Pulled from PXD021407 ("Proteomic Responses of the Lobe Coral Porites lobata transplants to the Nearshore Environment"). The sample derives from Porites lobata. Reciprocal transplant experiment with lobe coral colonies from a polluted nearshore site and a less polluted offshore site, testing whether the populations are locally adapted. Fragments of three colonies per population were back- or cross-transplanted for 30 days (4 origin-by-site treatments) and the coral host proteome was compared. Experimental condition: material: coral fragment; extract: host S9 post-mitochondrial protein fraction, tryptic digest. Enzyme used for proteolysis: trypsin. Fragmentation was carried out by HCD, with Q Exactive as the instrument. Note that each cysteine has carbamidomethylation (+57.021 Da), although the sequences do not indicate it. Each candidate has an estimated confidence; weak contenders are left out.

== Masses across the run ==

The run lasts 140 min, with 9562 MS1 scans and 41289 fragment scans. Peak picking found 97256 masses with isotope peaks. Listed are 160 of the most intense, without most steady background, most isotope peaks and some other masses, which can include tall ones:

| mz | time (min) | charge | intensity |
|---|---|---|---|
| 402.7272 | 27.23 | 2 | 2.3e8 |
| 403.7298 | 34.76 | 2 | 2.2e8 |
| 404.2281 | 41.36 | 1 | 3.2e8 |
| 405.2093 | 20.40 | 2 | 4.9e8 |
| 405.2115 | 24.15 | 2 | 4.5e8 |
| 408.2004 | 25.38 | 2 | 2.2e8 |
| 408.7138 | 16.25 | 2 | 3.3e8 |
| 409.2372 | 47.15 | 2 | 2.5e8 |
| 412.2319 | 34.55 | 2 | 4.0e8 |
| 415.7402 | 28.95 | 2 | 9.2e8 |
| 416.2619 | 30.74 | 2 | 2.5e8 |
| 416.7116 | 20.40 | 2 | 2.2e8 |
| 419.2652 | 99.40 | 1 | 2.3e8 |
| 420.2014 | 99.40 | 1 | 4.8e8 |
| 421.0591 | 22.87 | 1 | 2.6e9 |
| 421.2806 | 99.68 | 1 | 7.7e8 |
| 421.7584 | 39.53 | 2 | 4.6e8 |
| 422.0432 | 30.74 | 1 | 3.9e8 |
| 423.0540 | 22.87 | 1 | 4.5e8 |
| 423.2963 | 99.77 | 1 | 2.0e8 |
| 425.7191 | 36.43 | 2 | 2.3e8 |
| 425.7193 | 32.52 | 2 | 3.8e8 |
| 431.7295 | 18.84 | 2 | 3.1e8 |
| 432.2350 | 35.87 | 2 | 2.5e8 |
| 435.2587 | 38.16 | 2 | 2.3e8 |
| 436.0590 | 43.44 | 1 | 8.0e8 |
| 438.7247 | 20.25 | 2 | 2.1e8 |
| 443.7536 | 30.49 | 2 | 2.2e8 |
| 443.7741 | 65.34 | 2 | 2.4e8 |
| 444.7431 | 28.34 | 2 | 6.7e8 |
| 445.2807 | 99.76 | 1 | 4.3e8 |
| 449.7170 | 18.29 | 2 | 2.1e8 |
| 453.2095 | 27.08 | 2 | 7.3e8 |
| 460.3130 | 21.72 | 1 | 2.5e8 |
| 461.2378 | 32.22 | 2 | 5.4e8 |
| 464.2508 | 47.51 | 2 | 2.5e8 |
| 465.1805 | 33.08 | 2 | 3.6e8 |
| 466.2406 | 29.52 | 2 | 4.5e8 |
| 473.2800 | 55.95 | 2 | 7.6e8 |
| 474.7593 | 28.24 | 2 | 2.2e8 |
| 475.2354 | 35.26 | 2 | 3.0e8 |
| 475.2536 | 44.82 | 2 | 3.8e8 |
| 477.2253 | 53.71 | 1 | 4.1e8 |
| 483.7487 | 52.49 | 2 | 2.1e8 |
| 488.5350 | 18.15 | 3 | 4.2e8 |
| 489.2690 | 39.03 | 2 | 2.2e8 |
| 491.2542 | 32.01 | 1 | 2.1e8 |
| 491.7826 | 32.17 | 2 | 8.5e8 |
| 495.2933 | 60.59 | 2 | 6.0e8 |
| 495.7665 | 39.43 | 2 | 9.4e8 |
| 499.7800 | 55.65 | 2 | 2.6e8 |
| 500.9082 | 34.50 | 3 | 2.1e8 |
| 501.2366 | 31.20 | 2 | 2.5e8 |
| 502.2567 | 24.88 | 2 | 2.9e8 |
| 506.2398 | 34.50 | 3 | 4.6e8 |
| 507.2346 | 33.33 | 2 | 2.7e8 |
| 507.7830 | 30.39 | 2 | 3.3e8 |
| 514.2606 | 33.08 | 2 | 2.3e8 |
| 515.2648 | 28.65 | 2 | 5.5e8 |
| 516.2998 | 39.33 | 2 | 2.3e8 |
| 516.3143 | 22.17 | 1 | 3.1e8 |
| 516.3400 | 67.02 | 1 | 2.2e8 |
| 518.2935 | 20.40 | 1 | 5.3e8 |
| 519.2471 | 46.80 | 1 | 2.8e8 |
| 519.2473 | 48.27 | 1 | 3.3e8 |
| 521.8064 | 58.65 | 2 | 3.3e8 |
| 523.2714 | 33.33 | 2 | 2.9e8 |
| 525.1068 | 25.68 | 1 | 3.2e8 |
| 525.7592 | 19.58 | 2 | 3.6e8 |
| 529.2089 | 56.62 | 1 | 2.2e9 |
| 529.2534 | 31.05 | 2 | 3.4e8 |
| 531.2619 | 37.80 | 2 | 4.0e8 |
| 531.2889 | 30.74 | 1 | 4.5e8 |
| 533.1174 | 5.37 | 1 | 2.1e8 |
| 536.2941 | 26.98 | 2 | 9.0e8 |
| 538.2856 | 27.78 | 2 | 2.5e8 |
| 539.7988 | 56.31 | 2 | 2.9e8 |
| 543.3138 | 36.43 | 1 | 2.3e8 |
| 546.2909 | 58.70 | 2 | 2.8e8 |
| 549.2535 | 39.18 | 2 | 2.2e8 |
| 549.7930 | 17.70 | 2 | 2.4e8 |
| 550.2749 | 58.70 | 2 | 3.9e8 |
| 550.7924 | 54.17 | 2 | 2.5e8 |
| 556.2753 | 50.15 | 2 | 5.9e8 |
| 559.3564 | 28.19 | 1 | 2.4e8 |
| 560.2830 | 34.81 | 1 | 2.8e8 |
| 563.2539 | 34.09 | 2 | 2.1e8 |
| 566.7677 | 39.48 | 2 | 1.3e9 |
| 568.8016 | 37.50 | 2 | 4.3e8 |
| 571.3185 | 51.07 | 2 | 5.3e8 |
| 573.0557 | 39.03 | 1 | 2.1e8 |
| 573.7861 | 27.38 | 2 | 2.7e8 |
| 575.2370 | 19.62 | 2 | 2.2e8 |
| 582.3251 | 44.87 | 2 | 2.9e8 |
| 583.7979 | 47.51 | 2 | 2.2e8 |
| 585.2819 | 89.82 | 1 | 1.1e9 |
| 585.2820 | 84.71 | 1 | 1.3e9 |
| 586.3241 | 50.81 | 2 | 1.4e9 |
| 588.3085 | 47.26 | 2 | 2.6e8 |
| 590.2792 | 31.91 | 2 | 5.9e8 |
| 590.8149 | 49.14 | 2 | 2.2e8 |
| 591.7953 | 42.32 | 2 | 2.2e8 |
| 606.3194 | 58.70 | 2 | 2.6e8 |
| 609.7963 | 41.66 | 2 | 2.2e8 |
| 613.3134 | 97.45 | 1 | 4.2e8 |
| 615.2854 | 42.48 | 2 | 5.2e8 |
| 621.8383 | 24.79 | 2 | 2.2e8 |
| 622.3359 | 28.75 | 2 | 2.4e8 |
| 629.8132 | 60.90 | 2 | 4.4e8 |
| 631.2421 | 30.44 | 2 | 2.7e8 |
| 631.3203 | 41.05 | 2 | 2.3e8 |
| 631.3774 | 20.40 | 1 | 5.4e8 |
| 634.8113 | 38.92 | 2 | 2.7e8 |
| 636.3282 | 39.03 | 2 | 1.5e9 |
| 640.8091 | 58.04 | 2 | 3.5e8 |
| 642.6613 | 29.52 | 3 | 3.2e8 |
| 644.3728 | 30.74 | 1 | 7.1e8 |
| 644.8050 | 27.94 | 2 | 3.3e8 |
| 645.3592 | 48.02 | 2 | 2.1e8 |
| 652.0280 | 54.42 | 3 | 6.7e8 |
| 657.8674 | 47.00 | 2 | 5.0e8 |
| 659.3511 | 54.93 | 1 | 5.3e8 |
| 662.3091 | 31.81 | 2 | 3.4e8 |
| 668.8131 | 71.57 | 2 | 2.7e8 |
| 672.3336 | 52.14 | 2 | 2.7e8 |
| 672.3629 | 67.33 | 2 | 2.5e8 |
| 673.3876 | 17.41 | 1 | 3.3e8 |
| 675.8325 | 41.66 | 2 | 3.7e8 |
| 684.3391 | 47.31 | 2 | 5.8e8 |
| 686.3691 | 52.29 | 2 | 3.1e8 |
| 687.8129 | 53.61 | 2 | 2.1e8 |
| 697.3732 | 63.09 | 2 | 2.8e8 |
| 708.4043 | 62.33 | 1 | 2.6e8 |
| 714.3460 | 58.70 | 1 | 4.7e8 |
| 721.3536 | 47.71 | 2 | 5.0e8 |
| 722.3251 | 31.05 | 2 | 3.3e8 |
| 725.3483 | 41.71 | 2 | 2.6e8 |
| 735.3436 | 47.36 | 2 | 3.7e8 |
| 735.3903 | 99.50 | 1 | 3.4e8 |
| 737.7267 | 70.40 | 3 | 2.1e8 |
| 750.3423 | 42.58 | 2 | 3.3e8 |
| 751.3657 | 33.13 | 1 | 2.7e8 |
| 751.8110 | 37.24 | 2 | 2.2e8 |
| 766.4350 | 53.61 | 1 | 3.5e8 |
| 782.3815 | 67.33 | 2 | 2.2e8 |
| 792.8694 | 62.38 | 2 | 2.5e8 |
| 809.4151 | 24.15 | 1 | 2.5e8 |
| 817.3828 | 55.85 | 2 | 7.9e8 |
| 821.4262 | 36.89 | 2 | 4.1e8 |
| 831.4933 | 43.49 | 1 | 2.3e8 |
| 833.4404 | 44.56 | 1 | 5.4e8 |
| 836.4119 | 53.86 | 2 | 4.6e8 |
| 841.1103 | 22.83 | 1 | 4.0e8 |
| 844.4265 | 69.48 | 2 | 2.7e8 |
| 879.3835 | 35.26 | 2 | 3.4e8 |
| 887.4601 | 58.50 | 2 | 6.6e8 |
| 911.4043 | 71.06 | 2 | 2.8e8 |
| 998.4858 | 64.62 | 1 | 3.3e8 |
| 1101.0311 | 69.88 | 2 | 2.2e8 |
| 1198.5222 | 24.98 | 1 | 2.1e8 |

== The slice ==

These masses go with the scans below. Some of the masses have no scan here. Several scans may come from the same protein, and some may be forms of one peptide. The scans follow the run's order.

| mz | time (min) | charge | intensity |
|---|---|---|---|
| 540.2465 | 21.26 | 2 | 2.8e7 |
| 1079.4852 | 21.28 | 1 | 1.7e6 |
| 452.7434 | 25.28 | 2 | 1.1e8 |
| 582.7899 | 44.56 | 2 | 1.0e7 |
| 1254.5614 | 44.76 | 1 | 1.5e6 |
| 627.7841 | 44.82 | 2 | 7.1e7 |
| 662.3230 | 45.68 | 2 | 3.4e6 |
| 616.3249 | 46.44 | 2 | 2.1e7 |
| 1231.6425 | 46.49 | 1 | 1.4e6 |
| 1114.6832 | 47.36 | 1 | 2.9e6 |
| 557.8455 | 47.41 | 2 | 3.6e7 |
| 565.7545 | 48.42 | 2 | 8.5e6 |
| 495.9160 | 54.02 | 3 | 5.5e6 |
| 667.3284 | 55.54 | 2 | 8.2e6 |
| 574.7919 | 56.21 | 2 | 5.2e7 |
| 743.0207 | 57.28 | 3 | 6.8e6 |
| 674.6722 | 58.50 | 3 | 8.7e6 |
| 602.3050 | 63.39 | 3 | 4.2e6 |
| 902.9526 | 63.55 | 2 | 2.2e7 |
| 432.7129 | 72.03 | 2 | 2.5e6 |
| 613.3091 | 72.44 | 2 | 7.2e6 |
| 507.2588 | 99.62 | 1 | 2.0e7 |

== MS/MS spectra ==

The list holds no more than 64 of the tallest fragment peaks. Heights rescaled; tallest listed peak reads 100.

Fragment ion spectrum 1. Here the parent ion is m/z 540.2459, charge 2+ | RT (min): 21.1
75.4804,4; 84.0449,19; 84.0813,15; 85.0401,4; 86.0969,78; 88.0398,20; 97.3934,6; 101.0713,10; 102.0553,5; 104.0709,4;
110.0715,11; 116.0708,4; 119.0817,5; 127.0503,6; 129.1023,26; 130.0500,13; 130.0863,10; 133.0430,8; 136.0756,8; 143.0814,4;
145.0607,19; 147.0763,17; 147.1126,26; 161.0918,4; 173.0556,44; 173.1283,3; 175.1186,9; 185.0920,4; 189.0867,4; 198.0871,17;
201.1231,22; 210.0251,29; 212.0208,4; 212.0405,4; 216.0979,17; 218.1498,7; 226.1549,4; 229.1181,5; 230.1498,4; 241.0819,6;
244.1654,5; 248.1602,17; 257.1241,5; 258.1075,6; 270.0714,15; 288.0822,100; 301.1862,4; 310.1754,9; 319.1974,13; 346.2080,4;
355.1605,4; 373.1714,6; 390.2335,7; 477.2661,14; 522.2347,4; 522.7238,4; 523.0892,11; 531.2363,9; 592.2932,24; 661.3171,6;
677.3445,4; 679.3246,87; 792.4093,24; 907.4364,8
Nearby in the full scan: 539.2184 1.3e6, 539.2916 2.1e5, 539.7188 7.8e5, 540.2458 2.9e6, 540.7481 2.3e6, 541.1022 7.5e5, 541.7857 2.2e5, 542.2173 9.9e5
Putative peptide: DGDLSDSAATK, 99%
From: GDP-L-fucose synthase (PLOB_00002799, A0ABN8N9X6)
Peak identities: y1 at 147.1126; y2 at 248.1602; y3 at 319.1974; y4 at 390.2335; y5 at 477.2661; y6 at 592.2932; y7 at 679.3246; y8 at 792.4093; y9 at 907.4364; b2 at 173.0556; b3 at 288.0822; y1-H2O at 129.1023; y1-NH3 at 130.0863; y2-H2O at 230.1498; y3-H2O at 301.1862; y7-H2O at 661.3171; b3-H2O at 270.0714; a1 at 88.0398; a2 at 145.0607; prec-H2O++ at 531.2363; internal AA at 143.0814; internal LS-CO at 173.1283; internal LS at 201.1231; internal DL at 229.1181; internal GDLS at 373.1714; K-NH3 immonium at 84.0813; L/I immonium at 86.0969

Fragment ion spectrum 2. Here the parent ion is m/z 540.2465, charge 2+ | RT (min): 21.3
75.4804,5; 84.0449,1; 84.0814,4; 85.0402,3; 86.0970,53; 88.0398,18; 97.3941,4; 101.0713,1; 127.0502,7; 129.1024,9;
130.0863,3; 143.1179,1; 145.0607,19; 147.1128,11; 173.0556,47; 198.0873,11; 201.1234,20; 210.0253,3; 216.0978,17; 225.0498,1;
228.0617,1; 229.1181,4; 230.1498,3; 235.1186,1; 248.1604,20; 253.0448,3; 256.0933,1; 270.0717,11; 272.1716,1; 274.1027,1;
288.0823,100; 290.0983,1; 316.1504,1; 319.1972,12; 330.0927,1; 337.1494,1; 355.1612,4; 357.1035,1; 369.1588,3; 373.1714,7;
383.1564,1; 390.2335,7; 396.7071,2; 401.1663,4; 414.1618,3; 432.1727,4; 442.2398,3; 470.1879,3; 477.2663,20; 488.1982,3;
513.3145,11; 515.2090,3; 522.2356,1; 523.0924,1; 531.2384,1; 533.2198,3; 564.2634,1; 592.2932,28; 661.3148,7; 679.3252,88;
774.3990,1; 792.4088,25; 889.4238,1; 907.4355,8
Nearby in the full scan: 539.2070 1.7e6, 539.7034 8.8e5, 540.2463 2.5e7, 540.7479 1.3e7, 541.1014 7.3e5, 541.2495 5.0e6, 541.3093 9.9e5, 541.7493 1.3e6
Same precursor as scan 1 and at about the same time. The peaks in common include scan 1's y2, y3, y4, y5, y6, y7, y8 and y9.
Putative peptide: DGDLSDSAATK, 99%
From: GDP-L-fucose synthase (PLOB_00002799, A0ABN8N9X6)
Peak identities: y1 at 147.1128; y2 at 248.1604; y3 at 319.1972; y4 at 390.2335; y5 at 477.2663; y6 at 592.2932; y7 at 679.3252; y8 at 792.4088; y8++ at 396.7071; y9 at 907.4355; b2 at 173.0556; b3 at 288.0823; b4 at 401.1663; b5 at 488.1982; y1-H2O at 129.1024; y1-NH3 at 130.0863; y2-H2O at 230.1498; y7-H2O at 661.3148; y8-H2O at 774.3990; y9-H2O at 889.4238; b3-H2O at 270.0717; b4-H2O at 383.1564; b5-H2O at 470.1879; a1 at 88.0398; a2 at 145.0607; a4 at 373.1714; prec-H2O++ at 531.2384; internal LS at 201.1234; internal DL at 229.1181; internal DSA-H2O at 256.0933; internal DSA at 274.1027; internal SDS at 290.0983; internal DLS at 316.1504; K-NH3 immonium at 84.0814; L/I immonium at 86.0970

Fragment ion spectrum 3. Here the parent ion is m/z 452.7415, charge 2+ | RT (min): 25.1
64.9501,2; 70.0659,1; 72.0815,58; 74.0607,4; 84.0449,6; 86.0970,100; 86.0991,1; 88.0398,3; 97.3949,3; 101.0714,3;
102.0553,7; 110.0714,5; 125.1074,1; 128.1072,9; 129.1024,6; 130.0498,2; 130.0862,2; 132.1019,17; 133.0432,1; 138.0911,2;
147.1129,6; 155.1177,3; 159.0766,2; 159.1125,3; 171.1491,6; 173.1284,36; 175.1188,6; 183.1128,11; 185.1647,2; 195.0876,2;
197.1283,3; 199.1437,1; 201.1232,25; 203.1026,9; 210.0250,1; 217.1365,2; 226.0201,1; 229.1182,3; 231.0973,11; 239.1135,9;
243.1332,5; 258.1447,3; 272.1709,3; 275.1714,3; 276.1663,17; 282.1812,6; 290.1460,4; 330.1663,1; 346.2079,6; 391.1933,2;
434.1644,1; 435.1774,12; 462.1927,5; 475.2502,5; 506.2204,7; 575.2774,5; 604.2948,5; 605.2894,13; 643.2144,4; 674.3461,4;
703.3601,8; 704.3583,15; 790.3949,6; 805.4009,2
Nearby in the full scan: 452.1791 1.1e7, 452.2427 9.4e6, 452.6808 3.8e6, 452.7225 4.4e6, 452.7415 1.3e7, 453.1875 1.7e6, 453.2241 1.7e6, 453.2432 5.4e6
Putative peptide: VTVVDDTR, 99%
From: BRICHOS domain-containing protein (PLOB_00011613, A0ABN8QWW6)
Peak identities: y1 at 175.1188; y2 at 276.1663; y3 at 391.1933; y4 at 506.2204; y5 at 605.2894; y6 at 704.3583; y7 at 805.4009; b2 at 201.1232; b2-H2O at 183.1128; b3-H2O at 282.1812; a2 at 173.1284; V immonium at 72.0815; T immonium at 74.0607; D immonium at 88.0398
Probable second peptide in the scan: LSVEEAQK [z=2] - y1 at 147.1129; y2 at 275.1714; y3 at 346.2079; y4 at 475.2502; y5 at 604.2948; y6 at 703.3601; y7 at 790.3949

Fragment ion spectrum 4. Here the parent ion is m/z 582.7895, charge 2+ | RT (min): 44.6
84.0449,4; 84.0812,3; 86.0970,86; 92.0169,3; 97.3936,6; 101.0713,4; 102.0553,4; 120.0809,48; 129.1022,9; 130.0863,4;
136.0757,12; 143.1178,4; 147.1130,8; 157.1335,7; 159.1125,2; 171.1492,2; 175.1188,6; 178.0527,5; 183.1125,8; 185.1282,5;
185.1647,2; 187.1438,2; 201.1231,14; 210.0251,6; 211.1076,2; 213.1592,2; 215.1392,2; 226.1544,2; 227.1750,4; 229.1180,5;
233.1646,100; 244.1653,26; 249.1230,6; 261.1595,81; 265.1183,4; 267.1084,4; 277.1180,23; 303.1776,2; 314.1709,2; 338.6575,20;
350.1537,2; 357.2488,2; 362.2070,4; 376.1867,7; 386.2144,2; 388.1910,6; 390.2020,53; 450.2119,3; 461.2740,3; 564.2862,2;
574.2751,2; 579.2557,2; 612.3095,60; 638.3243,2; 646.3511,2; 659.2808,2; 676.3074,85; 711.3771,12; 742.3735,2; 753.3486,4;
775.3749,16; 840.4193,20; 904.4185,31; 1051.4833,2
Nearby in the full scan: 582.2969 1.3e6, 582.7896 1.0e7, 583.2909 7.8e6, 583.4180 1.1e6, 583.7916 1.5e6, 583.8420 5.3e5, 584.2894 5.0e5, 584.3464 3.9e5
Putative peptide: IFEVPEM[Oxidation]QR, 99%
From: BRICHOS domain-containing protein (PLOB_00011613, A0ABN8QWW6)
Peak identities: y1 at 175.1188; y2 at 303.1776; y3 at 450.2119; y4 at 579.2557; y5 at 676.3074; y5++ at 338.6575; y6 at 775.3749; y6++ at 388.1910; y7 at 904.4185; y8 at 1051.4833; b2 at 261.1595; b3 at 390.2020; y3-CH4SO at 386.2144; y5-CH4SO at 612.3095; y5-NH3 at 659.2808; y6-CH4SO at 711.3771; y7-CH4SO at 840.4193; a2 at 233.1646; a3 at 362.2070; prec-NH3++ at 574.2751; internal EV-CO at 201.1231; internal EV-H2O at 211.1076; internal EV at 229.1180; internal FE-CO at 249.1230; internal FE at 277.1180; internal FEV at 376.1867; E-H2O immonium at 84.0449; L/I immonium at 86.0970; Q immonium at 101.0713; E immonium at 102.0553; F immonium at 120.0809

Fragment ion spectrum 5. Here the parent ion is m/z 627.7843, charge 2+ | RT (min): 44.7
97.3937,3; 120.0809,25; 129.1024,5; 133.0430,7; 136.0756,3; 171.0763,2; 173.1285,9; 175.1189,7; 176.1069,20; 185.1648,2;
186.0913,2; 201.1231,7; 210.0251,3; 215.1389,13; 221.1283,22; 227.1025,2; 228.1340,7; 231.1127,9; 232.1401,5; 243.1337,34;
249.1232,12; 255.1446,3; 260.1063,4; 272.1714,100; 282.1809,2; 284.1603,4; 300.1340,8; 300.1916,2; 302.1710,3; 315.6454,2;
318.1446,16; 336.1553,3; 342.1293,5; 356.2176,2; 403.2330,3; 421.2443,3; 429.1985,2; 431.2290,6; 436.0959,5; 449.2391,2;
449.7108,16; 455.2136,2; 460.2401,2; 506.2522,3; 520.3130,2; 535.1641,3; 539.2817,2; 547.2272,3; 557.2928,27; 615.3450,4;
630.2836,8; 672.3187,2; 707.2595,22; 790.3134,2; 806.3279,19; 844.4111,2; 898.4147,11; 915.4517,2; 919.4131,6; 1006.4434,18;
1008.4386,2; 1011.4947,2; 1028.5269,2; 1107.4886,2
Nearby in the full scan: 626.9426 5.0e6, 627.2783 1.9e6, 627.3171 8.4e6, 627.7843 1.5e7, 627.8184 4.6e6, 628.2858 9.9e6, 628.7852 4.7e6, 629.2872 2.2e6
Putative peptide: FTSLVCCDPR, 99%
From: BRICHOS domain-containing protein (PLOB_00011613, A0ABN8QWW6)
Peak identities: y1 at 175.1189; y2 at 272.1714; y4 at 547.2272; y5 at 707.2595; y6 at 806.3279; y7 at 919.4131; y8 at 1006.4434; y9 at 1107.4886; b2 at 249.1232; b3 at 336.1553; b4 at 449.2391; y2-NH3 at 255.1446; b2-H2O at 231.1127; b3-H2O at 318.1446; b4-H2O at 431.2290; a2 at 221.1283; a4 at 421.2443; internal SL-CO at 173.1285; internal SL at 201.1231; internal VC at 260.1063; internal SLV-H2O at 282.1809; internal TSL-H2O at 284.1603; internal SLV at 300.1916; internal TSL at 302.1710; internal CCD at 436.0959; internal VCCD at 535.1641; F immonium at 120.0809; C(cam) immonium at 133.0430

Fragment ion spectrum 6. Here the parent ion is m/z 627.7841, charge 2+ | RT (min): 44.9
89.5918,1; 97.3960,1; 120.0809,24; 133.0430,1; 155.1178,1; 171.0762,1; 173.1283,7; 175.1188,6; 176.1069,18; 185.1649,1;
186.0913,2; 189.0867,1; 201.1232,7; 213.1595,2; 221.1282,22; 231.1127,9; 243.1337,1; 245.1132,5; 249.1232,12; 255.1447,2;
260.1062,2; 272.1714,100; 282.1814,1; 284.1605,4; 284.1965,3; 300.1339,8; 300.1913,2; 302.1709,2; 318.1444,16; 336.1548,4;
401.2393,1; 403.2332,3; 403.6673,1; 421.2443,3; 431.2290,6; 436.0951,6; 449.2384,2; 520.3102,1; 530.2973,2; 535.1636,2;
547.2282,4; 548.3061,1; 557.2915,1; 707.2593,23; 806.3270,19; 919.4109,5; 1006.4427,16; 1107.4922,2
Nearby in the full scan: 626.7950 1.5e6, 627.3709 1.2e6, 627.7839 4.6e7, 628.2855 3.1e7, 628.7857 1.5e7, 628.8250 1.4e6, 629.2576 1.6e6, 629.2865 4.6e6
Same precursor as scan 5 and at about the same time. Shared peaks include scan 5's y1, y2, y4, y5, y6, y7, y8 and y9.
Putative peptide: FTSLVCCDPR, 99%
From: BRICHOS domain-containing protein (PLOB_00011613, A0ABN8QWW6)
Peak identities: y1 at 175.1188; y2 at 272.1714; y4 at 547.2282; y5 at 707.2593; y6 at 806.3270; y6++ at 403.6673; y7 at 919.4109; y8 at 1006.4427; y9 at 1107.4922; b2 at 249.1232; b3 at 336.1548; b4 at 449.2384; b5 at 548.3061; y2-NH3 at 255.1447; b2-H2O at 231.1127; b3-H2O at 318.1444; b4-H2O at 431.2290; b5-H2O at 530.2973; a2 at 221.1282; a4 at 421.2443; a5 at 520.3102; internal TS-H2O at 171.0762; internal SL-CO at 173.1283; internal LV-CO at 185.1649; internal TS at 189.0867; internal SL at 201.1232; internal LV at 213.1595; internal VC at 260.1062; internal SLV-H2O at 282.1814; internal TSL-H2O at 284.1605; internal SLV at 300.1913; internal TSL at 302.1709; internal TSLV at 401.2393; internal CCD at 436.0951; internal VCCD at 535.1636; F immonium at 120.0809; C(cam) immonium at 133.0430

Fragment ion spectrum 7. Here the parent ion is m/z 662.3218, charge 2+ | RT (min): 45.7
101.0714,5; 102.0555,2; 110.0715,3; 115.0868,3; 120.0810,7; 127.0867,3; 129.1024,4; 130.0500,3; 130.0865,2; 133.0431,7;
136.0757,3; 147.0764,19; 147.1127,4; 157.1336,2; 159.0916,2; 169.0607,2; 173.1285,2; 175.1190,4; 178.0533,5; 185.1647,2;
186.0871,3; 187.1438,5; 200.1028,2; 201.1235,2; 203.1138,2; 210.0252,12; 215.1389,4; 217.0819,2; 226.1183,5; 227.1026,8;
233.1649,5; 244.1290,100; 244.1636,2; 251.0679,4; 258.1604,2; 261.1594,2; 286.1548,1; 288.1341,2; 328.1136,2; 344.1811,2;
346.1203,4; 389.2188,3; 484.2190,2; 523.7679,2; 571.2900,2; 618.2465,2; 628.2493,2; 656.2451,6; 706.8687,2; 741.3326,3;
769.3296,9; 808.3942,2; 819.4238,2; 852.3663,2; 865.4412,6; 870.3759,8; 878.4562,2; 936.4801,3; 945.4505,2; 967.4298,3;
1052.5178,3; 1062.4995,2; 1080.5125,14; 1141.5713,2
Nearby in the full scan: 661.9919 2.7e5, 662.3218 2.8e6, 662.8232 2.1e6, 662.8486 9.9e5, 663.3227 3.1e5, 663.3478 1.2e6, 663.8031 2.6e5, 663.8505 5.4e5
Putative peptide: SDGVCHITPLPQ, 99%
From: BRICHOS domain-containing protein (PLOB_00011613, A0ABN8QWW6)
Peak identities: y1 at 147.0764; y2 at 244.1290; b6 at 656.2451; b7 at 769.3296; b8 at 870.3759; b9 at 967.4298; b9++ at 484.2190; b10 at 1080.5125; y1-NH3 at 130.0500; y2-H2O at 226.1183; y2-NH3 at 227.1026; b8-H2O at 852.3663; b10-H2O at 1062.4995; a6 at 628.2493; a7 at 741.3326; a10 at 1052.5178; internal IT-CO at 187.1438; internal IT at 215.1389; Q immonium at 101.0714; H immonium at 110.0715; C(cam) immonium at 133.0431

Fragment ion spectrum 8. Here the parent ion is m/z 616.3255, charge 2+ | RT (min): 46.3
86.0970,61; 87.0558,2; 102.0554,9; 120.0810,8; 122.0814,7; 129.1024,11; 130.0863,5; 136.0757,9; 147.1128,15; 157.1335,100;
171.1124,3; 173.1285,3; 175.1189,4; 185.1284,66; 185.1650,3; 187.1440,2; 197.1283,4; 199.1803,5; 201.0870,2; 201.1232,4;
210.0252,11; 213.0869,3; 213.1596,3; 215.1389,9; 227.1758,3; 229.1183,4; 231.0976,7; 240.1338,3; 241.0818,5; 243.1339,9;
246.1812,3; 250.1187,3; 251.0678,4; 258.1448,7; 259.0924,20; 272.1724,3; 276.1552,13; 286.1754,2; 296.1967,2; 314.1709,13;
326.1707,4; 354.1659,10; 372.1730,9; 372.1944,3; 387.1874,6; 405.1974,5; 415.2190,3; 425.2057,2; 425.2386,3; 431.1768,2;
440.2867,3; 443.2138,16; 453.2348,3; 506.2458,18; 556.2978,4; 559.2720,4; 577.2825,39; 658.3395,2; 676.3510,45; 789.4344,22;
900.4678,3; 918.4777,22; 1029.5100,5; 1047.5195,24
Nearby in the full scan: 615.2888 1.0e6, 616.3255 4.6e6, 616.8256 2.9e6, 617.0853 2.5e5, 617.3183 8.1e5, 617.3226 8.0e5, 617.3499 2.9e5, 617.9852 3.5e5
Putative peptide: ALEEIVATEEK, 99%
From: GDP-L-fucose synthase (PLOB_00002799, A0ABN8N9X6)
Peak identities: y1 at 147.1128; y2 at 276.1552; y3 at 405.1974; y4 at 506.2458; y5 at 577.2825; y6 at 676.3510; y7 at 789.4344; y8 at 918.4777; y9 at 1047.5195; b2 at 185.1284; b3 at 314.1709; b4 at 443.2138; b5 at 556.2978; y1-H2O at 129.1024; y1-NH3 at 130.0863; y2-H2O at 258.1448; y3-H2O at 387.1874; y5-H2O at 559.2720; y6-H2O at 658.3395; y8-H2O at 900.4678; y9-H2O at 1029.5100; b4-H2O at 425.2057; a2 at 157.1335; a3 at 286.1754; a4 at 415.2190; internal VA at 171.1124; internal IV-CO at 185.1650; internal TE-H2O at 213.0869; internal IV at 213.1596; internal LE-CO at 215.1389; internal TE at 231.0976; internal EE-H2O at 241.0818; internal LE at 243.1339; internal EE at 259.0924; internal ATEE at 431.1768; L/I immonium at 86.0970; E immonium at 102.0554

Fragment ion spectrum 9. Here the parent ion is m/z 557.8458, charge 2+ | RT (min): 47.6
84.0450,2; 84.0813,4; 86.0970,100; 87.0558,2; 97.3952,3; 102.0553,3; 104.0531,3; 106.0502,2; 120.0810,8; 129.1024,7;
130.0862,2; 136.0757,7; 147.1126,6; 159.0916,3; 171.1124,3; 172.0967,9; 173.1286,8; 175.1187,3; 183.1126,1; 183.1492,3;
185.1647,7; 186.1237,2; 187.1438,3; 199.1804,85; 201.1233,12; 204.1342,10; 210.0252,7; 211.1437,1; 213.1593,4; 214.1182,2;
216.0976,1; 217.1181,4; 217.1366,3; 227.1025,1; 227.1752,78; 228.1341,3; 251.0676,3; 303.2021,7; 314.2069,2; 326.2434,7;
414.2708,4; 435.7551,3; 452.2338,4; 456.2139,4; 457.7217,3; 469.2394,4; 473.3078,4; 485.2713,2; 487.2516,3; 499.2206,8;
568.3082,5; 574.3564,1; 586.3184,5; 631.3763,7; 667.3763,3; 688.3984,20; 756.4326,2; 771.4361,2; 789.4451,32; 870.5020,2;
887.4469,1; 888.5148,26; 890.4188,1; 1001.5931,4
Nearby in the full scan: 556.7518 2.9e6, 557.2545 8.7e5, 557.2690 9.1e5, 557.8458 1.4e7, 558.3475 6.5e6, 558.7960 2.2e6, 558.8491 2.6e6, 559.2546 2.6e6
Putative peptide: ILVTGGTGLVGK, 99%
From: GDP-L-fucose synthase (PLOB_00002799, A0ABN8N9X6)
Peak identities: y1 at 147.1126; y2 at 204.1342; y3 at 303.2021; y5 at 473.3078; y6 at 574.3564; y7 at 631.3763; y8 at 688.3984; y9 at 789.4451; y10 at 888.5148; y11 at 1001.5931; b2 at 227.1752; b3 at 326.2434; y1-H2O at 129.1024; y1-NH3 at 130.0862; y2-H2O at 186.1237; y9-H2O at 771.4361; y10-H2O at 870.5020; y10-H2O++ at 435.7551; a2 at 199.1804; internal GL at 171.1124; internal VT-CO at 173.1286; internal VT-H2O at 183.1126; internal LV-CO at 185.1647; internal VT at 201.1233; internal LV at 213.1593; internal TGG at 216.0976; internal LVT at 314.2069; K-NH3 immonium at 84.0813; L/I immonium at 86.0970

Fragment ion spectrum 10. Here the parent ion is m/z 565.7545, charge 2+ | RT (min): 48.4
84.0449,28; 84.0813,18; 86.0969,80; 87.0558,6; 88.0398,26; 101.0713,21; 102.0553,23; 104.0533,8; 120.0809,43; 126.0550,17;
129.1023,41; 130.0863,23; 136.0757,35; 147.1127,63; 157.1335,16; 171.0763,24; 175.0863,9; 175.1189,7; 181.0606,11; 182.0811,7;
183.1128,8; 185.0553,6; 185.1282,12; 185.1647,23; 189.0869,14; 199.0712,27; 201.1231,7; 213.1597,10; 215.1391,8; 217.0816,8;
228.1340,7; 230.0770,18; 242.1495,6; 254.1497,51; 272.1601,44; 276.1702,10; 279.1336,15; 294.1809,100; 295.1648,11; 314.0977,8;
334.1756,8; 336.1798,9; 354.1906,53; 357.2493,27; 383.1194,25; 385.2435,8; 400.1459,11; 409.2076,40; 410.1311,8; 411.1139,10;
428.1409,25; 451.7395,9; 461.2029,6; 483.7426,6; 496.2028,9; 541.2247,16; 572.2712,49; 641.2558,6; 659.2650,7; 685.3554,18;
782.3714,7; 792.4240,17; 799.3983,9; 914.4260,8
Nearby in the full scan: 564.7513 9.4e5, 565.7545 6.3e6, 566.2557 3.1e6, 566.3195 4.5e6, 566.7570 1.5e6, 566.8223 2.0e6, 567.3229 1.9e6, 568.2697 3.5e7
Putative peptide: ESDNLYDFK, 99%
From: BRICHOS domain-containing protein (PLOB_00011613, A0ABN8QWW6)
Peak identities: y1 at 147.1127; y2 at 294.1809; y3 at 409.2076; y4 at 572.2712; y5 at 685.3554; y6 at 799.3983; y7 at 914.4260; b2 at 217.0816; y1-H2O at 129.1023; y1-NH3 at 130.0863; y2-H2O at 276.1702; y5-H2O++ at 334.1756; y6-NH3 at 782.3714; b2-H2O at 199.0712; b3-H2O at 314.0977; b4-H2O at 428.1409; b5-H2O at 541.2247; a1 at 102.0553; a2 at 189.0869; internal NL at 228.1340; internal DN at 230.0770; E-H2O immonium at 84.0449; K-NH3 immonium at 84.0813; L/I immonium at 86.0969; N immonium at 87.0558; D immonium at 88.0398; F immonium at 120.0809; Y immonium at 136.0757

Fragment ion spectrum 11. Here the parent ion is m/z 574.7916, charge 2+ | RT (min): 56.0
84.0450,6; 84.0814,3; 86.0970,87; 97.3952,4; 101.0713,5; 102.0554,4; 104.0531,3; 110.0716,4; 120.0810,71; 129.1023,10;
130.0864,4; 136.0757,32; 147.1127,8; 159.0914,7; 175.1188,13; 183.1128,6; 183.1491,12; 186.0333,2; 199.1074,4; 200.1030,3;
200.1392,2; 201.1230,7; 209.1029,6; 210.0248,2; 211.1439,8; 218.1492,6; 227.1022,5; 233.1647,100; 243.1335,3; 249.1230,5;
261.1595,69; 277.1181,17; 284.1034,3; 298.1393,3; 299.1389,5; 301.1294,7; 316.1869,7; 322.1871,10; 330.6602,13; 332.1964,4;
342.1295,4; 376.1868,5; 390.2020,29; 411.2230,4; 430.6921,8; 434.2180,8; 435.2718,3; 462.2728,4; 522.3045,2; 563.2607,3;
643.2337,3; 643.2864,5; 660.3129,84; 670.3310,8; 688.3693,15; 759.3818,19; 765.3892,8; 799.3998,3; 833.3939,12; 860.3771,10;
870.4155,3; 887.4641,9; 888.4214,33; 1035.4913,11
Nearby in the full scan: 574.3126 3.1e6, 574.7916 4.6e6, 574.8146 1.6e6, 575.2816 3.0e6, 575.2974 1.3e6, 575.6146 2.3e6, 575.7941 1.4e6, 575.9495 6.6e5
Compared with scan 4, this peptide measures about 16.00 Da lighter. Recurring here: that scan's b2, b3 and y1. Moved by the same mass, divided by the ion's charge: that scan's y3 to 434.2180, y4 to 563.2607, y5 to 660.3129, y5++ to 330.6602, y6 to 759.3818.
Putative peptide: IFEVPEMQR, 99%
From: BRICHOS domain-containing protein (PLOB_00011613, A0ABN8QWW6)
Peak identities: y1 at 175.1188; y3 at 434.2180; y4 at 563.2607; y5 at 660.3129; y5++ at 330.6602; y6 at 759.3818; y7 at 888.4214; y8 at 1035.4913; b2 at 261.1595; b3 at 390.2020; y5-NH3 at 643.2864; y7-H2O at 870.4155; a2 at 233.1647; internal PE-CO at 199.1074; internal PE at 227.1022; internal FE-CO at 249.1230; internal FE at 277.1181; internal FEV at 376.1868; E-H2O immonium at 84.0450; L/I immonium at 86.0970; Q immonium at 101.0713; E immonium at 102.0554; M immonium at 104.0531; F immonium at 120.0810

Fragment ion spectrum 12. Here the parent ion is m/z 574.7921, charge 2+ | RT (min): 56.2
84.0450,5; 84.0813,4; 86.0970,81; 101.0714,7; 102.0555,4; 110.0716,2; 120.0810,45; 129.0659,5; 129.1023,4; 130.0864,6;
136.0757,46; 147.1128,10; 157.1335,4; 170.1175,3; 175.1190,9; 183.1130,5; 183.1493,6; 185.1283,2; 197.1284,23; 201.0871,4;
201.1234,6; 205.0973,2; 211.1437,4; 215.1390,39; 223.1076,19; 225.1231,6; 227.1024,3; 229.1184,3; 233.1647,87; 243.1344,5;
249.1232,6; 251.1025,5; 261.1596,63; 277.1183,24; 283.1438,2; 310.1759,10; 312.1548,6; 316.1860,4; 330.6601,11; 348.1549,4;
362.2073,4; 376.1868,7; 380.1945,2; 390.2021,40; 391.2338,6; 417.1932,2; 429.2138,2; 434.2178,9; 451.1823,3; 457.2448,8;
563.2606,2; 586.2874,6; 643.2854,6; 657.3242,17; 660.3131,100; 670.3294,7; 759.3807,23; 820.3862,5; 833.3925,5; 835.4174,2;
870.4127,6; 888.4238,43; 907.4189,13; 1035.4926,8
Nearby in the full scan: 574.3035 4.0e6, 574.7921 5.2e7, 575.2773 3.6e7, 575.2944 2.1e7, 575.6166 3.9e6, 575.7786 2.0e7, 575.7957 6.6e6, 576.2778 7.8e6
Same precursor as scan 11 and at about the same time. Shared peaks include that scan's y1, y3, y4, y5, y5++, y6, y7 and y8.
Putative peptide: IFEVPEMQR, 99%
From: BRICHOS domain-containing protein (PLOB_00011613, A0ABN8QWW6)
Peak identities: y1 at 175.1190; y3 at 434.2178; y4 at 563.2606; y5 at 660.3131; y5++ at 330.6601; y6 at 759.3807; y6++ at 380.1945; y7 at 888.4238; y8 at 1035.4926; b2 at 261.1596; b3 at 390.2021; y3-NH3 at 417.1932; y5-NH3 at 643.2854; y7-H2O at 870.4127; a2 at 233.1647; a3 at 362.2073; internal VP at 197.1284; internal EV-CO at 201.1234; internal PE at 227.1024; internal EV at 229.1184; internal FE-CO at 249.1232; internal FE at 277.1183; internal FEV at 376.1868; E-H2O immonium at 84.0450; L/I immonium at 86.0970; Q immonium at 101.0714; E immonium at 102.0555; F immonium at 120.0810

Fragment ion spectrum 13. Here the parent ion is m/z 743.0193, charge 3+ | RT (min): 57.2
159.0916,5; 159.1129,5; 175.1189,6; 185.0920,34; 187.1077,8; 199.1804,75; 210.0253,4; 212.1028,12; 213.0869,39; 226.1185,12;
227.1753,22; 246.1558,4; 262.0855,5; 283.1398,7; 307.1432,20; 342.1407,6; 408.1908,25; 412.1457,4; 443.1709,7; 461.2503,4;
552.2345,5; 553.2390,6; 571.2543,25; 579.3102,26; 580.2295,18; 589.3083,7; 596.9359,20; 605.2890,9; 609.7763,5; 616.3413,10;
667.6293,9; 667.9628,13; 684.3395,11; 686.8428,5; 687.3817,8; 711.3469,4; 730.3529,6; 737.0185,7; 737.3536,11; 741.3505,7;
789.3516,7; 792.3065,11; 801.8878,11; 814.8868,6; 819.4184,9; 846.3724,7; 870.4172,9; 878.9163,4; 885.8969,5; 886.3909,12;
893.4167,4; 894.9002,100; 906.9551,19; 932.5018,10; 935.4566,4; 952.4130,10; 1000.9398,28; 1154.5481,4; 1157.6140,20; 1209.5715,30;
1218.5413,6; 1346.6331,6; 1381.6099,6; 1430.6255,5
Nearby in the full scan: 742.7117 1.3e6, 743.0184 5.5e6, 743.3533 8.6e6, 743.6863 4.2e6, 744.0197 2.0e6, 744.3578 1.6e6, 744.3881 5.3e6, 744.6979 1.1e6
Putative peptide: IIPDPNACHPNQWLYTCK, 99%
From: BRICHOS domain-containing protein (PLOB_00011613, A0ABN8QWW6)
Peak identities: y2 at 307.1432; y3 at 408.1908; y4 at 571.2543; y5 at 684.3395; y6 at 870.4172; y9 at 1209.5715; y9++ at 605.2890; y10 at 1346.6331; y12++ at 789.3516; y13++ at 846.3724; y14++ at 894.9002; y15++ at 952.4130; y16++ at 1000.9398; y16+++ at 667.6293; b2 at 227.1753; y4-H2O at 553.2390; y14-H2O++ at 885.8969; y14-NH3++ at 886.3909; a2 at 199.1804; prec-H2O+++ at 737.0185; internal PD-CO at 185.0920; internal PN at 212.1028; internal PD at 213.0869; internal TC at 262.0855; internal PNA at 283.1398; internal PNAC at 443.1709; internal PNACH at 580.2295; W immonium at 159.0916; y16+++ isotope at 667.9628; prec-H2O+++ isotope at 737.3536

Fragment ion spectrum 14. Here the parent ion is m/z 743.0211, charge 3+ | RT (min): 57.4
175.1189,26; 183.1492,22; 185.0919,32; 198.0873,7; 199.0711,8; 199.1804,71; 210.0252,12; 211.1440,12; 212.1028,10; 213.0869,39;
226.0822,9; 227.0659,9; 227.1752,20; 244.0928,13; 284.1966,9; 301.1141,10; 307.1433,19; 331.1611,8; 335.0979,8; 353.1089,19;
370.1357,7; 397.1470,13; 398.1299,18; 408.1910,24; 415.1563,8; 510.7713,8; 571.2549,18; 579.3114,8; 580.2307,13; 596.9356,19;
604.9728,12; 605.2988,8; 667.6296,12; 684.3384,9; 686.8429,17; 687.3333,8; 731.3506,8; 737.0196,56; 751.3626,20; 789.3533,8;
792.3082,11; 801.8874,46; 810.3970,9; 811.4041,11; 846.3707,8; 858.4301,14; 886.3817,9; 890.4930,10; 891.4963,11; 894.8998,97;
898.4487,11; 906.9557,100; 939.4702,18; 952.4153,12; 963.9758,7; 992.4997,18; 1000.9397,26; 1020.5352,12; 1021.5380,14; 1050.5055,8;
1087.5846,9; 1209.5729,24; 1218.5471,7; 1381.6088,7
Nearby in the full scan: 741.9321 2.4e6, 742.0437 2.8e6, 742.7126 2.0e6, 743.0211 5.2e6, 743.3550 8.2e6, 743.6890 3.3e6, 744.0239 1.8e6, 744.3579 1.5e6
The same precursor as scan 13 and at about the same time. Shared peaks include that scan's y5, y9, y12++, y13++, y14++, y15++, y16++ and y16+++.
Putative peptide: IIPDPNACHPNQWLYTCK, 99%
From: BRICHOS domain-containing protein (PLOB_00011613, A0ABN8QWW6)
Peak identities: y2 at 307.1433; y3 at 408.1910; y4 at 571.2549; y5 at 684.3384; y9 at 1209.5729; y12++ at 789.3533; y13++ at 846.3707; y14++ at 894.8998; y15++ at 952.4153; y16++ at 1000.9397; y16+++ at 667.6296; b2 at 227.1752; y14-NH3++ at 886.3817; a2 at 199.1804; prec-H2O+++ at 737.0196; internal PNACH at 580.2307

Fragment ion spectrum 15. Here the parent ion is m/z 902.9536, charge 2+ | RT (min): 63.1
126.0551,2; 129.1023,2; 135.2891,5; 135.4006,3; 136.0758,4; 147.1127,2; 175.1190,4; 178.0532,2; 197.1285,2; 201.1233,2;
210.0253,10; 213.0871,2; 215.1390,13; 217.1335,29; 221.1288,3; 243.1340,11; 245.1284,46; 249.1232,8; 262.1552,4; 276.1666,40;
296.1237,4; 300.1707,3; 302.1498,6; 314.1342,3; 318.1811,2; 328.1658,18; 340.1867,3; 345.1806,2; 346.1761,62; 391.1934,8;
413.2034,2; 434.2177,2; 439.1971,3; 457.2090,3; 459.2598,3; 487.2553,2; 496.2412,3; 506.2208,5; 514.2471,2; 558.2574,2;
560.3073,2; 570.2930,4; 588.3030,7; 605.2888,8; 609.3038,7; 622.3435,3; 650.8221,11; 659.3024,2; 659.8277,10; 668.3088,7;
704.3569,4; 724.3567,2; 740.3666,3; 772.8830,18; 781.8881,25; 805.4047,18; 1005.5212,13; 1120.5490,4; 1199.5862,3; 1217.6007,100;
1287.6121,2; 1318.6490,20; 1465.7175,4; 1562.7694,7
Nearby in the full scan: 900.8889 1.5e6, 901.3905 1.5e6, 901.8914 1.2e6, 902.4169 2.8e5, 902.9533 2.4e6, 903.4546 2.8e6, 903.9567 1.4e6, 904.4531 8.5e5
Compared with scan 3, the neutral mass is about 900.42 Da heavier. The peaks in common include that scan's y1, y2, y3, y4, y5, y6 and y7.
Putative peptide: LEPFTPDTVTVVDDTR, 99%
From: BRICHOS domain-containing protein (PLOB_00011613, A0ABN8QWW6)
Peak identities: y1 at 175.1190; y2 at 276.1666; y3 at 391.1934; y4 at 506.2208; y5 at 605.2888; y6 at 704.3569; y7 at 805.4047; y9 at 1005.5212; y10 at 1120.5490; y11 at 1217.6007; y11++ at 609.3038; y12 at 1318.6490; y12++ at 659.8277; y13 at 1465.7175; y14 at 1562.7694; y14++ at 781.8881; b2 at 243.1340; b3 at 340.1867; b4 at 487.2553; b5 at 588.3030; y11-H2O at 1199.5862; y12-H2O++ at 650.8221; y13-H2O++ at 724.3567; y14-H2O++ at 772.8830; b5-H2O at 570.2930; a2 at 215.1390; a4 at 459.2598; a5 at 560.3073; internal TV at 201.1233; internal PD at 213.0871; internal PF-CO at 217.1335; internal FT-CO at 221.1288; internal PF at 245.1284; internal FT at 249.1232; internal TPD-H2O at 296.1237; internal TPD at 314.1342; internal PFT-H2O at 328.1658; internal PFT at 346.1761; internal PDTV at 413.2034; internal PDTVT at 514.2471; internal PFTPD at 558.2574; internal PFTPDT at 659.3024

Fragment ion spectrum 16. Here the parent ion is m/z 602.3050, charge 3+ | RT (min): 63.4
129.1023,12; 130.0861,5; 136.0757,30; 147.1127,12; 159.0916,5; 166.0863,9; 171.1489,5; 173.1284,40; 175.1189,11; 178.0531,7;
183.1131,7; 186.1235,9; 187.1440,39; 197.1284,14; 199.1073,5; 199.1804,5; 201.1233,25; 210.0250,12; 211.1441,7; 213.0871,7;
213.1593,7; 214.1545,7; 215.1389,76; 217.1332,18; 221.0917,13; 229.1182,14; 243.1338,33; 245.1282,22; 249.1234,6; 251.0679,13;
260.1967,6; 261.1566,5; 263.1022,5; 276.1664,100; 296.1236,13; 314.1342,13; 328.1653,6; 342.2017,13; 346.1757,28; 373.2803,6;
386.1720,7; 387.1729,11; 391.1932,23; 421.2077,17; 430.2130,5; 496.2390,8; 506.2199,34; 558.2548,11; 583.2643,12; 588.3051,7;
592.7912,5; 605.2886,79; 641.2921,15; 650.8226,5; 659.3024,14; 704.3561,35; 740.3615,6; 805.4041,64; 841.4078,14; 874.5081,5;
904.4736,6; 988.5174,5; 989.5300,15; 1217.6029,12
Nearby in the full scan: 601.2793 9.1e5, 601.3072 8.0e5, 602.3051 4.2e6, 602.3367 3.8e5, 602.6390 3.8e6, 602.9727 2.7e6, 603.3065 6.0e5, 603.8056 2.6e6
The same neutral mass as scan 15, in a different charge state and at about the same time. Recurring here: that scan's y1, y2, y3, y4, y5, y6, y7 and y11.
Putative peptide: LEPFTPDTVTVVDDTR, 99%
From: BRICHOS domain-containing protein (PLOB_00011613, A0ABN8QWW6)
Peak identities: y1 at 175.1189; y2 at 276.1664; y3 at 391.1932; y4 at 506.2199; y5 at 605.2886; y6 at 704.3561; y7 at 805.4041; y8 at 904.4736; y11 at 1217.6029; b2 at 243.1338; b5 at 588.3051; y12-H2O++ at 650.8226; a2 at 215.1389; internal TV-CO at 173.1284; internal TV-H2O at 183.1131; internal TP at 199.1073; internal TV at 201.1233; internal PD at 213.0871; internal PF-CO at 217.1332; internal PF at 245.1282; internal FT at 249.1234; internal TPD-H2O at 296.1236; internal TPD at 314.1342; internal PFT-H2O at 328.1653; internal PFT at 346.1757; internal PFTPD at 558.2548; internal PFTPDT at 659.3024

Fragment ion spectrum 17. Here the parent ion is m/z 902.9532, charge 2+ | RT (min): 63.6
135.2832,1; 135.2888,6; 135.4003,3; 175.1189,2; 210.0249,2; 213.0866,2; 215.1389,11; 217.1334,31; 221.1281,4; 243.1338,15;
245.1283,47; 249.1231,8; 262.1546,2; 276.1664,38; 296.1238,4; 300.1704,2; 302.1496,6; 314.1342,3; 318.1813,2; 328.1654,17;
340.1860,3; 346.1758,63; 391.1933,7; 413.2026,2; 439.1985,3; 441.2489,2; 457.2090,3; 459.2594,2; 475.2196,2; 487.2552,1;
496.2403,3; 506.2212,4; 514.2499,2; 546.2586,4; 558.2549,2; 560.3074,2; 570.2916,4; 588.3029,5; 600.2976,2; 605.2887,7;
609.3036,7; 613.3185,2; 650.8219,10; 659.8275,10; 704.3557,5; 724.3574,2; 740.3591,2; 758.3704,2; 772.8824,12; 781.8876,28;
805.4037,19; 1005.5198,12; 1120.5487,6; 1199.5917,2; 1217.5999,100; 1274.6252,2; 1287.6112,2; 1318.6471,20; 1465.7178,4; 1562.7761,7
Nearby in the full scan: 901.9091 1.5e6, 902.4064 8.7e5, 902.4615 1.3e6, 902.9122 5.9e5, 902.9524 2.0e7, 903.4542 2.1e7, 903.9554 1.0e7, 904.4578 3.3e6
Same precursor as scan 15 and at about the same time. Shared peaks include that scan's y10, y11, y11++, y12, y12++, y13, y14 and y14++.
Putative peptide: LEPFTPDTVTVVDDTR, 99%
From: BRICHOS domain-containing protein (PLOB_00011613, A0ABN8QWW6)
Peak identities: y1 at 175.1189; y2 at 276.1664; y3 at 391.1933; y4 at 506.2212; y5 at 605.2887; y6 at 704.3557; y7 at 805.4037; y9 at 1005.5198; y10 at 1120.5487; y11 at 1217.5999; y11++ at 609.3036; y12 at 1318.6471; y12++ at 659.8275; y13 at 1465.7178; y14 at 1562.7761; y14++ at 781.8876; b2 at 243.1338; b3 at 340.1860; b4 at 487.2552; b5 at 588.3029; y11-H2O at 1199.5917; y11-H2O++ at 600.2976; y12-H2O++ at 650.8219; y13-H2O++ at 724.3574; y14-H2O++ at 772.8824; b5-H2O at 570.2916; a2 at 215.1389; a4 at 459.2594; a5 at 560.3074; internal PD at 213.0866; internal PF-CO at 217.1334; internal FT-CO at 221.1281; internal PF at 245.1283; internal FT at 249.1231; internal TPD-H2O at 296.1238; internal TPD at 314.1342; internal PFT-H2O at 328.1654; internal PFT at 346.1758; internal PDTV at 413.2026; internal EPFT at 475.2196; internal PDTVT at 514.2499; internal PFTPD at 558.2549; internal PDTVTV at 613.3185

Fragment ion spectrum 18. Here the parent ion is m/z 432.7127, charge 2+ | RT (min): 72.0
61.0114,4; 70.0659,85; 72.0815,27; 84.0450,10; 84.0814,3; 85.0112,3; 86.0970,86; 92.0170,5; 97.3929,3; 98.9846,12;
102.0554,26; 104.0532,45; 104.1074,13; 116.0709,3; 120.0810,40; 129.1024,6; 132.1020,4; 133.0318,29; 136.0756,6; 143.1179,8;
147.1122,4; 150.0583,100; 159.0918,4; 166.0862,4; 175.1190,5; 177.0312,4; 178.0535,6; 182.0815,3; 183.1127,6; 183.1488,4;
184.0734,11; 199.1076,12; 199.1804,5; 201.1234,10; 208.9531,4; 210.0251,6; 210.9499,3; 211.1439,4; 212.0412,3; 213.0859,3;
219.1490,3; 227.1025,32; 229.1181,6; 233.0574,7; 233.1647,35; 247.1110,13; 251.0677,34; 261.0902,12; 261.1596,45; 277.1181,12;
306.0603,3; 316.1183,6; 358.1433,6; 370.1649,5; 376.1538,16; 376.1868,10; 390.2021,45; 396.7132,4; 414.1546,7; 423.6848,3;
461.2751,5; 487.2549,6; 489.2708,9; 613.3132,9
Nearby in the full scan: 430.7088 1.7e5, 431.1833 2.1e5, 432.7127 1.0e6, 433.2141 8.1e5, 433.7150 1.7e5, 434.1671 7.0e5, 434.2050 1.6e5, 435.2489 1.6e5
Relative to scan 11, the neutral mass is about 284.16 Da lighter. Shared peaks include that scan's b2 and b3. Moved by the same mass: scan 11's y3 to 150.0583 (y1 here), y5 to 376.1538 (y3 here).
Putative peptide: IFEVPEM, 65%
From: BRICHOS domain-containing protein (PLOB_00011613, A0ABN8QWW6), if the peptide is right
Peak identities: y1 at 150.0583; y3 at 376.1538; b2 at 261.1596; b3 at 390.2021; b4 at 489.2708; y2-H2O at 261.0902; y3-H2O at 358.1433; a2 at 233.1647; a4 at 461.2751; internal PE-CO at 199.1076; internal EV-CO at 201.1234; internal PE at 227.1025; internal EV at 229.1181; internal FE at 277.1181; internal FEV at 376.1868; P immonium at 70.0659; V immonium at 72.0815; E-H2O immonium at 84.0450; L/I immonium at 86.0970; E immonium at 102.0554; M immonium at 104.0532; F immonium at 120.0810

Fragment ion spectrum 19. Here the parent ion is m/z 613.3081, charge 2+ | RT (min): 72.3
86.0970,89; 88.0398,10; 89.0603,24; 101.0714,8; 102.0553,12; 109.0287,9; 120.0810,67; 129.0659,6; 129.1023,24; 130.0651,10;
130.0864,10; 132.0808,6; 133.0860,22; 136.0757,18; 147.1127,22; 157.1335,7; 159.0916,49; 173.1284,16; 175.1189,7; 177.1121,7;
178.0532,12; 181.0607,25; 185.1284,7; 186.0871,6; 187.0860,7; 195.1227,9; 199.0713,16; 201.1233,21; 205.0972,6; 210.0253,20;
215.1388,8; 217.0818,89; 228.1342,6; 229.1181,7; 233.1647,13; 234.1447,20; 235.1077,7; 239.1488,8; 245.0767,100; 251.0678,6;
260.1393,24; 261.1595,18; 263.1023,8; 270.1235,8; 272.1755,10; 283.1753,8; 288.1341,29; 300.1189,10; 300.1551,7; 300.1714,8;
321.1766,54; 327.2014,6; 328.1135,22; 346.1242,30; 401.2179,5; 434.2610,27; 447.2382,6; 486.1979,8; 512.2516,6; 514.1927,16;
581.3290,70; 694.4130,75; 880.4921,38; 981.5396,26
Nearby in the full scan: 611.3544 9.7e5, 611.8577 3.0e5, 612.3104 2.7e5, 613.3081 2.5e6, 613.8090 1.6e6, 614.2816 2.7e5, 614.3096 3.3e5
Putative peptide: DETWIFLSSK, 99%
From: GDP-L-fucose synthase (PLOB_00002799, A0ABN8N9X6)
Peak identities: y1 at 147.1127; y2 at 234.1447; y3 at 321.1766; y4 at 434.2610; y5 at 581.3290; y6 at 694.4130; y7 at 880.4921; y8 at 981.5396; b2 at 245.0767; b3 at 346.1242; y1-H2O at 129.1023; y1-NH3 at 130.0864; b3-H2O at 328.1135; b4-H2O at 514.1927; a1 at 88.0398; a2 at 217.0818; internal LS-CO at 173.1284; internal LS at 201.1233; internal IF-CO at 233.1647; internal TW-CO at 260.1393; internal IF at 261.1595; internal TW-H2O at 270.1235; internal WI-CO at 272.1755; internal TW at 288.1341; internal WI at 300.1714; internal TWI at 401.2179; internal WIF at 447.2382; L/I immonium at 86.0970; E immonium at 102.0553; F immonium at 120.0810; W immonium at 159.0916

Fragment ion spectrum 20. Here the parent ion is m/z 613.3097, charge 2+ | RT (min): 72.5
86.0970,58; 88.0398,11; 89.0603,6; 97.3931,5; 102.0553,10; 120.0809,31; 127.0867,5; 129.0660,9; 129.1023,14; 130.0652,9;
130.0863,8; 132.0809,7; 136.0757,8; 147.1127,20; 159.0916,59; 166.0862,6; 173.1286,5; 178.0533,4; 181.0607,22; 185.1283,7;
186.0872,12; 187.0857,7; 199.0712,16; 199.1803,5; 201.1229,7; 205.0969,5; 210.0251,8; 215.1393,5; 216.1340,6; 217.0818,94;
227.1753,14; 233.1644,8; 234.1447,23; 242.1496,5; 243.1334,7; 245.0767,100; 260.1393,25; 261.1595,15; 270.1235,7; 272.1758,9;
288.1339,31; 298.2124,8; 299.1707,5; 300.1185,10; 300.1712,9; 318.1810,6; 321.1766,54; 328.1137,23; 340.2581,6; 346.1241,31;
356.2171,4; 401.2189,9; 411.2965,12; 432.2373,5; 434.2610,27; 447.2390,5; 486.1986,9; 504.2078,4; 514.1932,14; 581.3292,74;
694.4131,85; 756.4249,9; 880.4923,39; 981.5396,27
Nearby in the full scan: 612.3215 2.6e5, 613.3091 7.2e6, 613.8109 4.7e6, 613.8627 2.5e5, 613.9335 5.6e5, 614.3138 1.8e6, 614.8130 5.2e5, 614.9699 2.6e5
The same precursor as scan 19 and at about the same time. Shared peaks include scan 19's y1, y2, y3, y4, y5, y6, y7 and y8.
Putative peptide: DETWIFLSSK, 99%
From: GDP-L-fucose synthase (PLOB_00002799, A0ABN8N9X6)
Peak identities: y1 at 147.1127; y2 at 234.1447; y3 at 321.1766; y4 at 434.2610; y5 at 581.3292; y6 at 694.4131; y7 at 880.4923; y8 at 981.5396; b2 at 245.0767; b3 at 346.1241; y1-H2O at 129.1023; y1-NH3 at 130.0863; y2-H2O at 216.1340; y7-NH3++ at 432.2373; b3-H2O at 328.1137; b4-H2O at 514.1932; a1 at 88.0398; a2 at 217.0818; internal LS-CO at 173.1286; internal LS at 201.1229; internal IF-CO at 233.1644; internal TW-CO at 260.1393; internal IF at 261.1595; internal TW-H2O at 270.1235; internal WI-CO at 272.1758; internal TW at 288.1339; internal WI at 300.1712; internal TWI at 401.2189; internal WIF at 447.2390; L/I immonium at 86.0970; E immonium at 102.0553; F immonium at 120.0809; W immonium at 159.0916

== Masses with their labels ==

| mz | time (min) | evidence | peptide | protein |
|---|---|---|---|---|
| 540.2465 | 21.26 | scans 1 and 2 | DGDLSDSAATK | GDP-L-fucose synthase (A0ABN8N9X6) |
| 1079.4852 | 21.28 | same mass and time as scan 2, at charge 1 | DGDLSDSAATK | GDP-L-fucose synthase (A0ABN8N9X6) |
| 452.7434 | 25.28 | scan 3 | VTVVDDTR | BRICHOS domain-containing protein (A0ABN8QWW6) |
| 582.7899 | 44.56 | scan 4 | IFEVPEM[Oxidation]QR | BRICHOS domain-containing protein (A0ABN8QWW6) |
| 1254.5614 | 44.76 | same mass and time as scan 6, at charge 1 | FTSLVCCDPR | BRICHOS domain-containing protein (A0ABN8QWW6) |
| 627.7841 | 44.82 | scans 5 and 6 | FTSLVCCDPR | BRICHOS domain-containing protein (A0ABN8QWW6) |
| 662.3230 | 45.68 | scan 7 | SDGVCHITPLPQ | BRICHOS domain-containing protein (A0ABN8QWW6) |
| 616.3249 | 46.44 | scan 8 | ALEEIVATEEK | GDP-L-fucose synthase (A0ABN8N9X6) |
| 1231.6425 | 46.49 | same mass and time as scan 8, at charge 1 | ALEEIVATEEK | GDP-L-fucose synthase (A0ABN8N9X6) |
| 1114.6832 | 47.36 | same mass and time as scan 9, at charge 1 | ILVTGGTGLVGK | GDP-L-fucose synthase (A0ABN8N9X6) |
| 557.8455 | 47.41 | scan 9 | ILVTGGTGLVGK | GDP-L-fucose synthase (A0ABN8N9X6) |
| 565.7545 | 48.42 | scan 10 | ESDNLYDFK | BRICHOS domain-containing protein (A0ABN8QWW6) |
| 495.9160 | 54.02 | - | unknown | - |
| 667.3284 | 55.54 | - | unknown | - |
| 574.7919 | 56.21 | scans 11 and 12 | IFEVPEMQR | BRICHOS domain-containing protein (A0ABN8QWW6) |
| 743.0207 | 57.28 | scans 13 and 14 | IIPDPNACHPNQWLYTCK | BRICHOS domain-containing protein (A0ABN8QWW6) |
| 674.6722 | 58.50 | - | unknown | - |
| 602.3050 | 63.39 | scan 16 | LEPFTPDTVTVVDDTR | BRICHOS domain-containing protein (A0ABN8QWW6) |
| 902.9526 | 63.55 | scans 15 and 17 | LEPFTPDTVTVVDDTR | BRICHOS domain-containing protein (A0ABN8QWW6) |
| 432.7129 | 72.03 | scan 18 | IFEVPEM (uncertain) | BRICHOS domain-containing protein (A0ABN8QWW6), if the peptide is right |
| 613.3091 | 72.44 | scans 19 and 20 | DETWIFLSSK | GDP-L-fucose synthase (A0ABN8N9X6) |
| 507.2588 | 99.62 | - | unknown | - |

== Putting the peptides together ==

- Scans 1, 2, 8, 9, 19 and 20: 4 peptides of GDP-L-fucose synthase (PLOB_00002799, A0ABN8N9X6). These scans cover residues 7-29 and 32-52 of its 320 residues.
- Scans 3, 4, 5, 6, 7, 10, 11, 12, 13, 14, 15, 16 and 17: 7 peptides of BRICHOS domain-containing protein (PLOB_00011613, A0ABN8QWW6). These scans cover residues 26-34, 77-85, 95-106, 164-179, 202-219 and 250-259 of its 261 residues. Scan 18 may belong here too.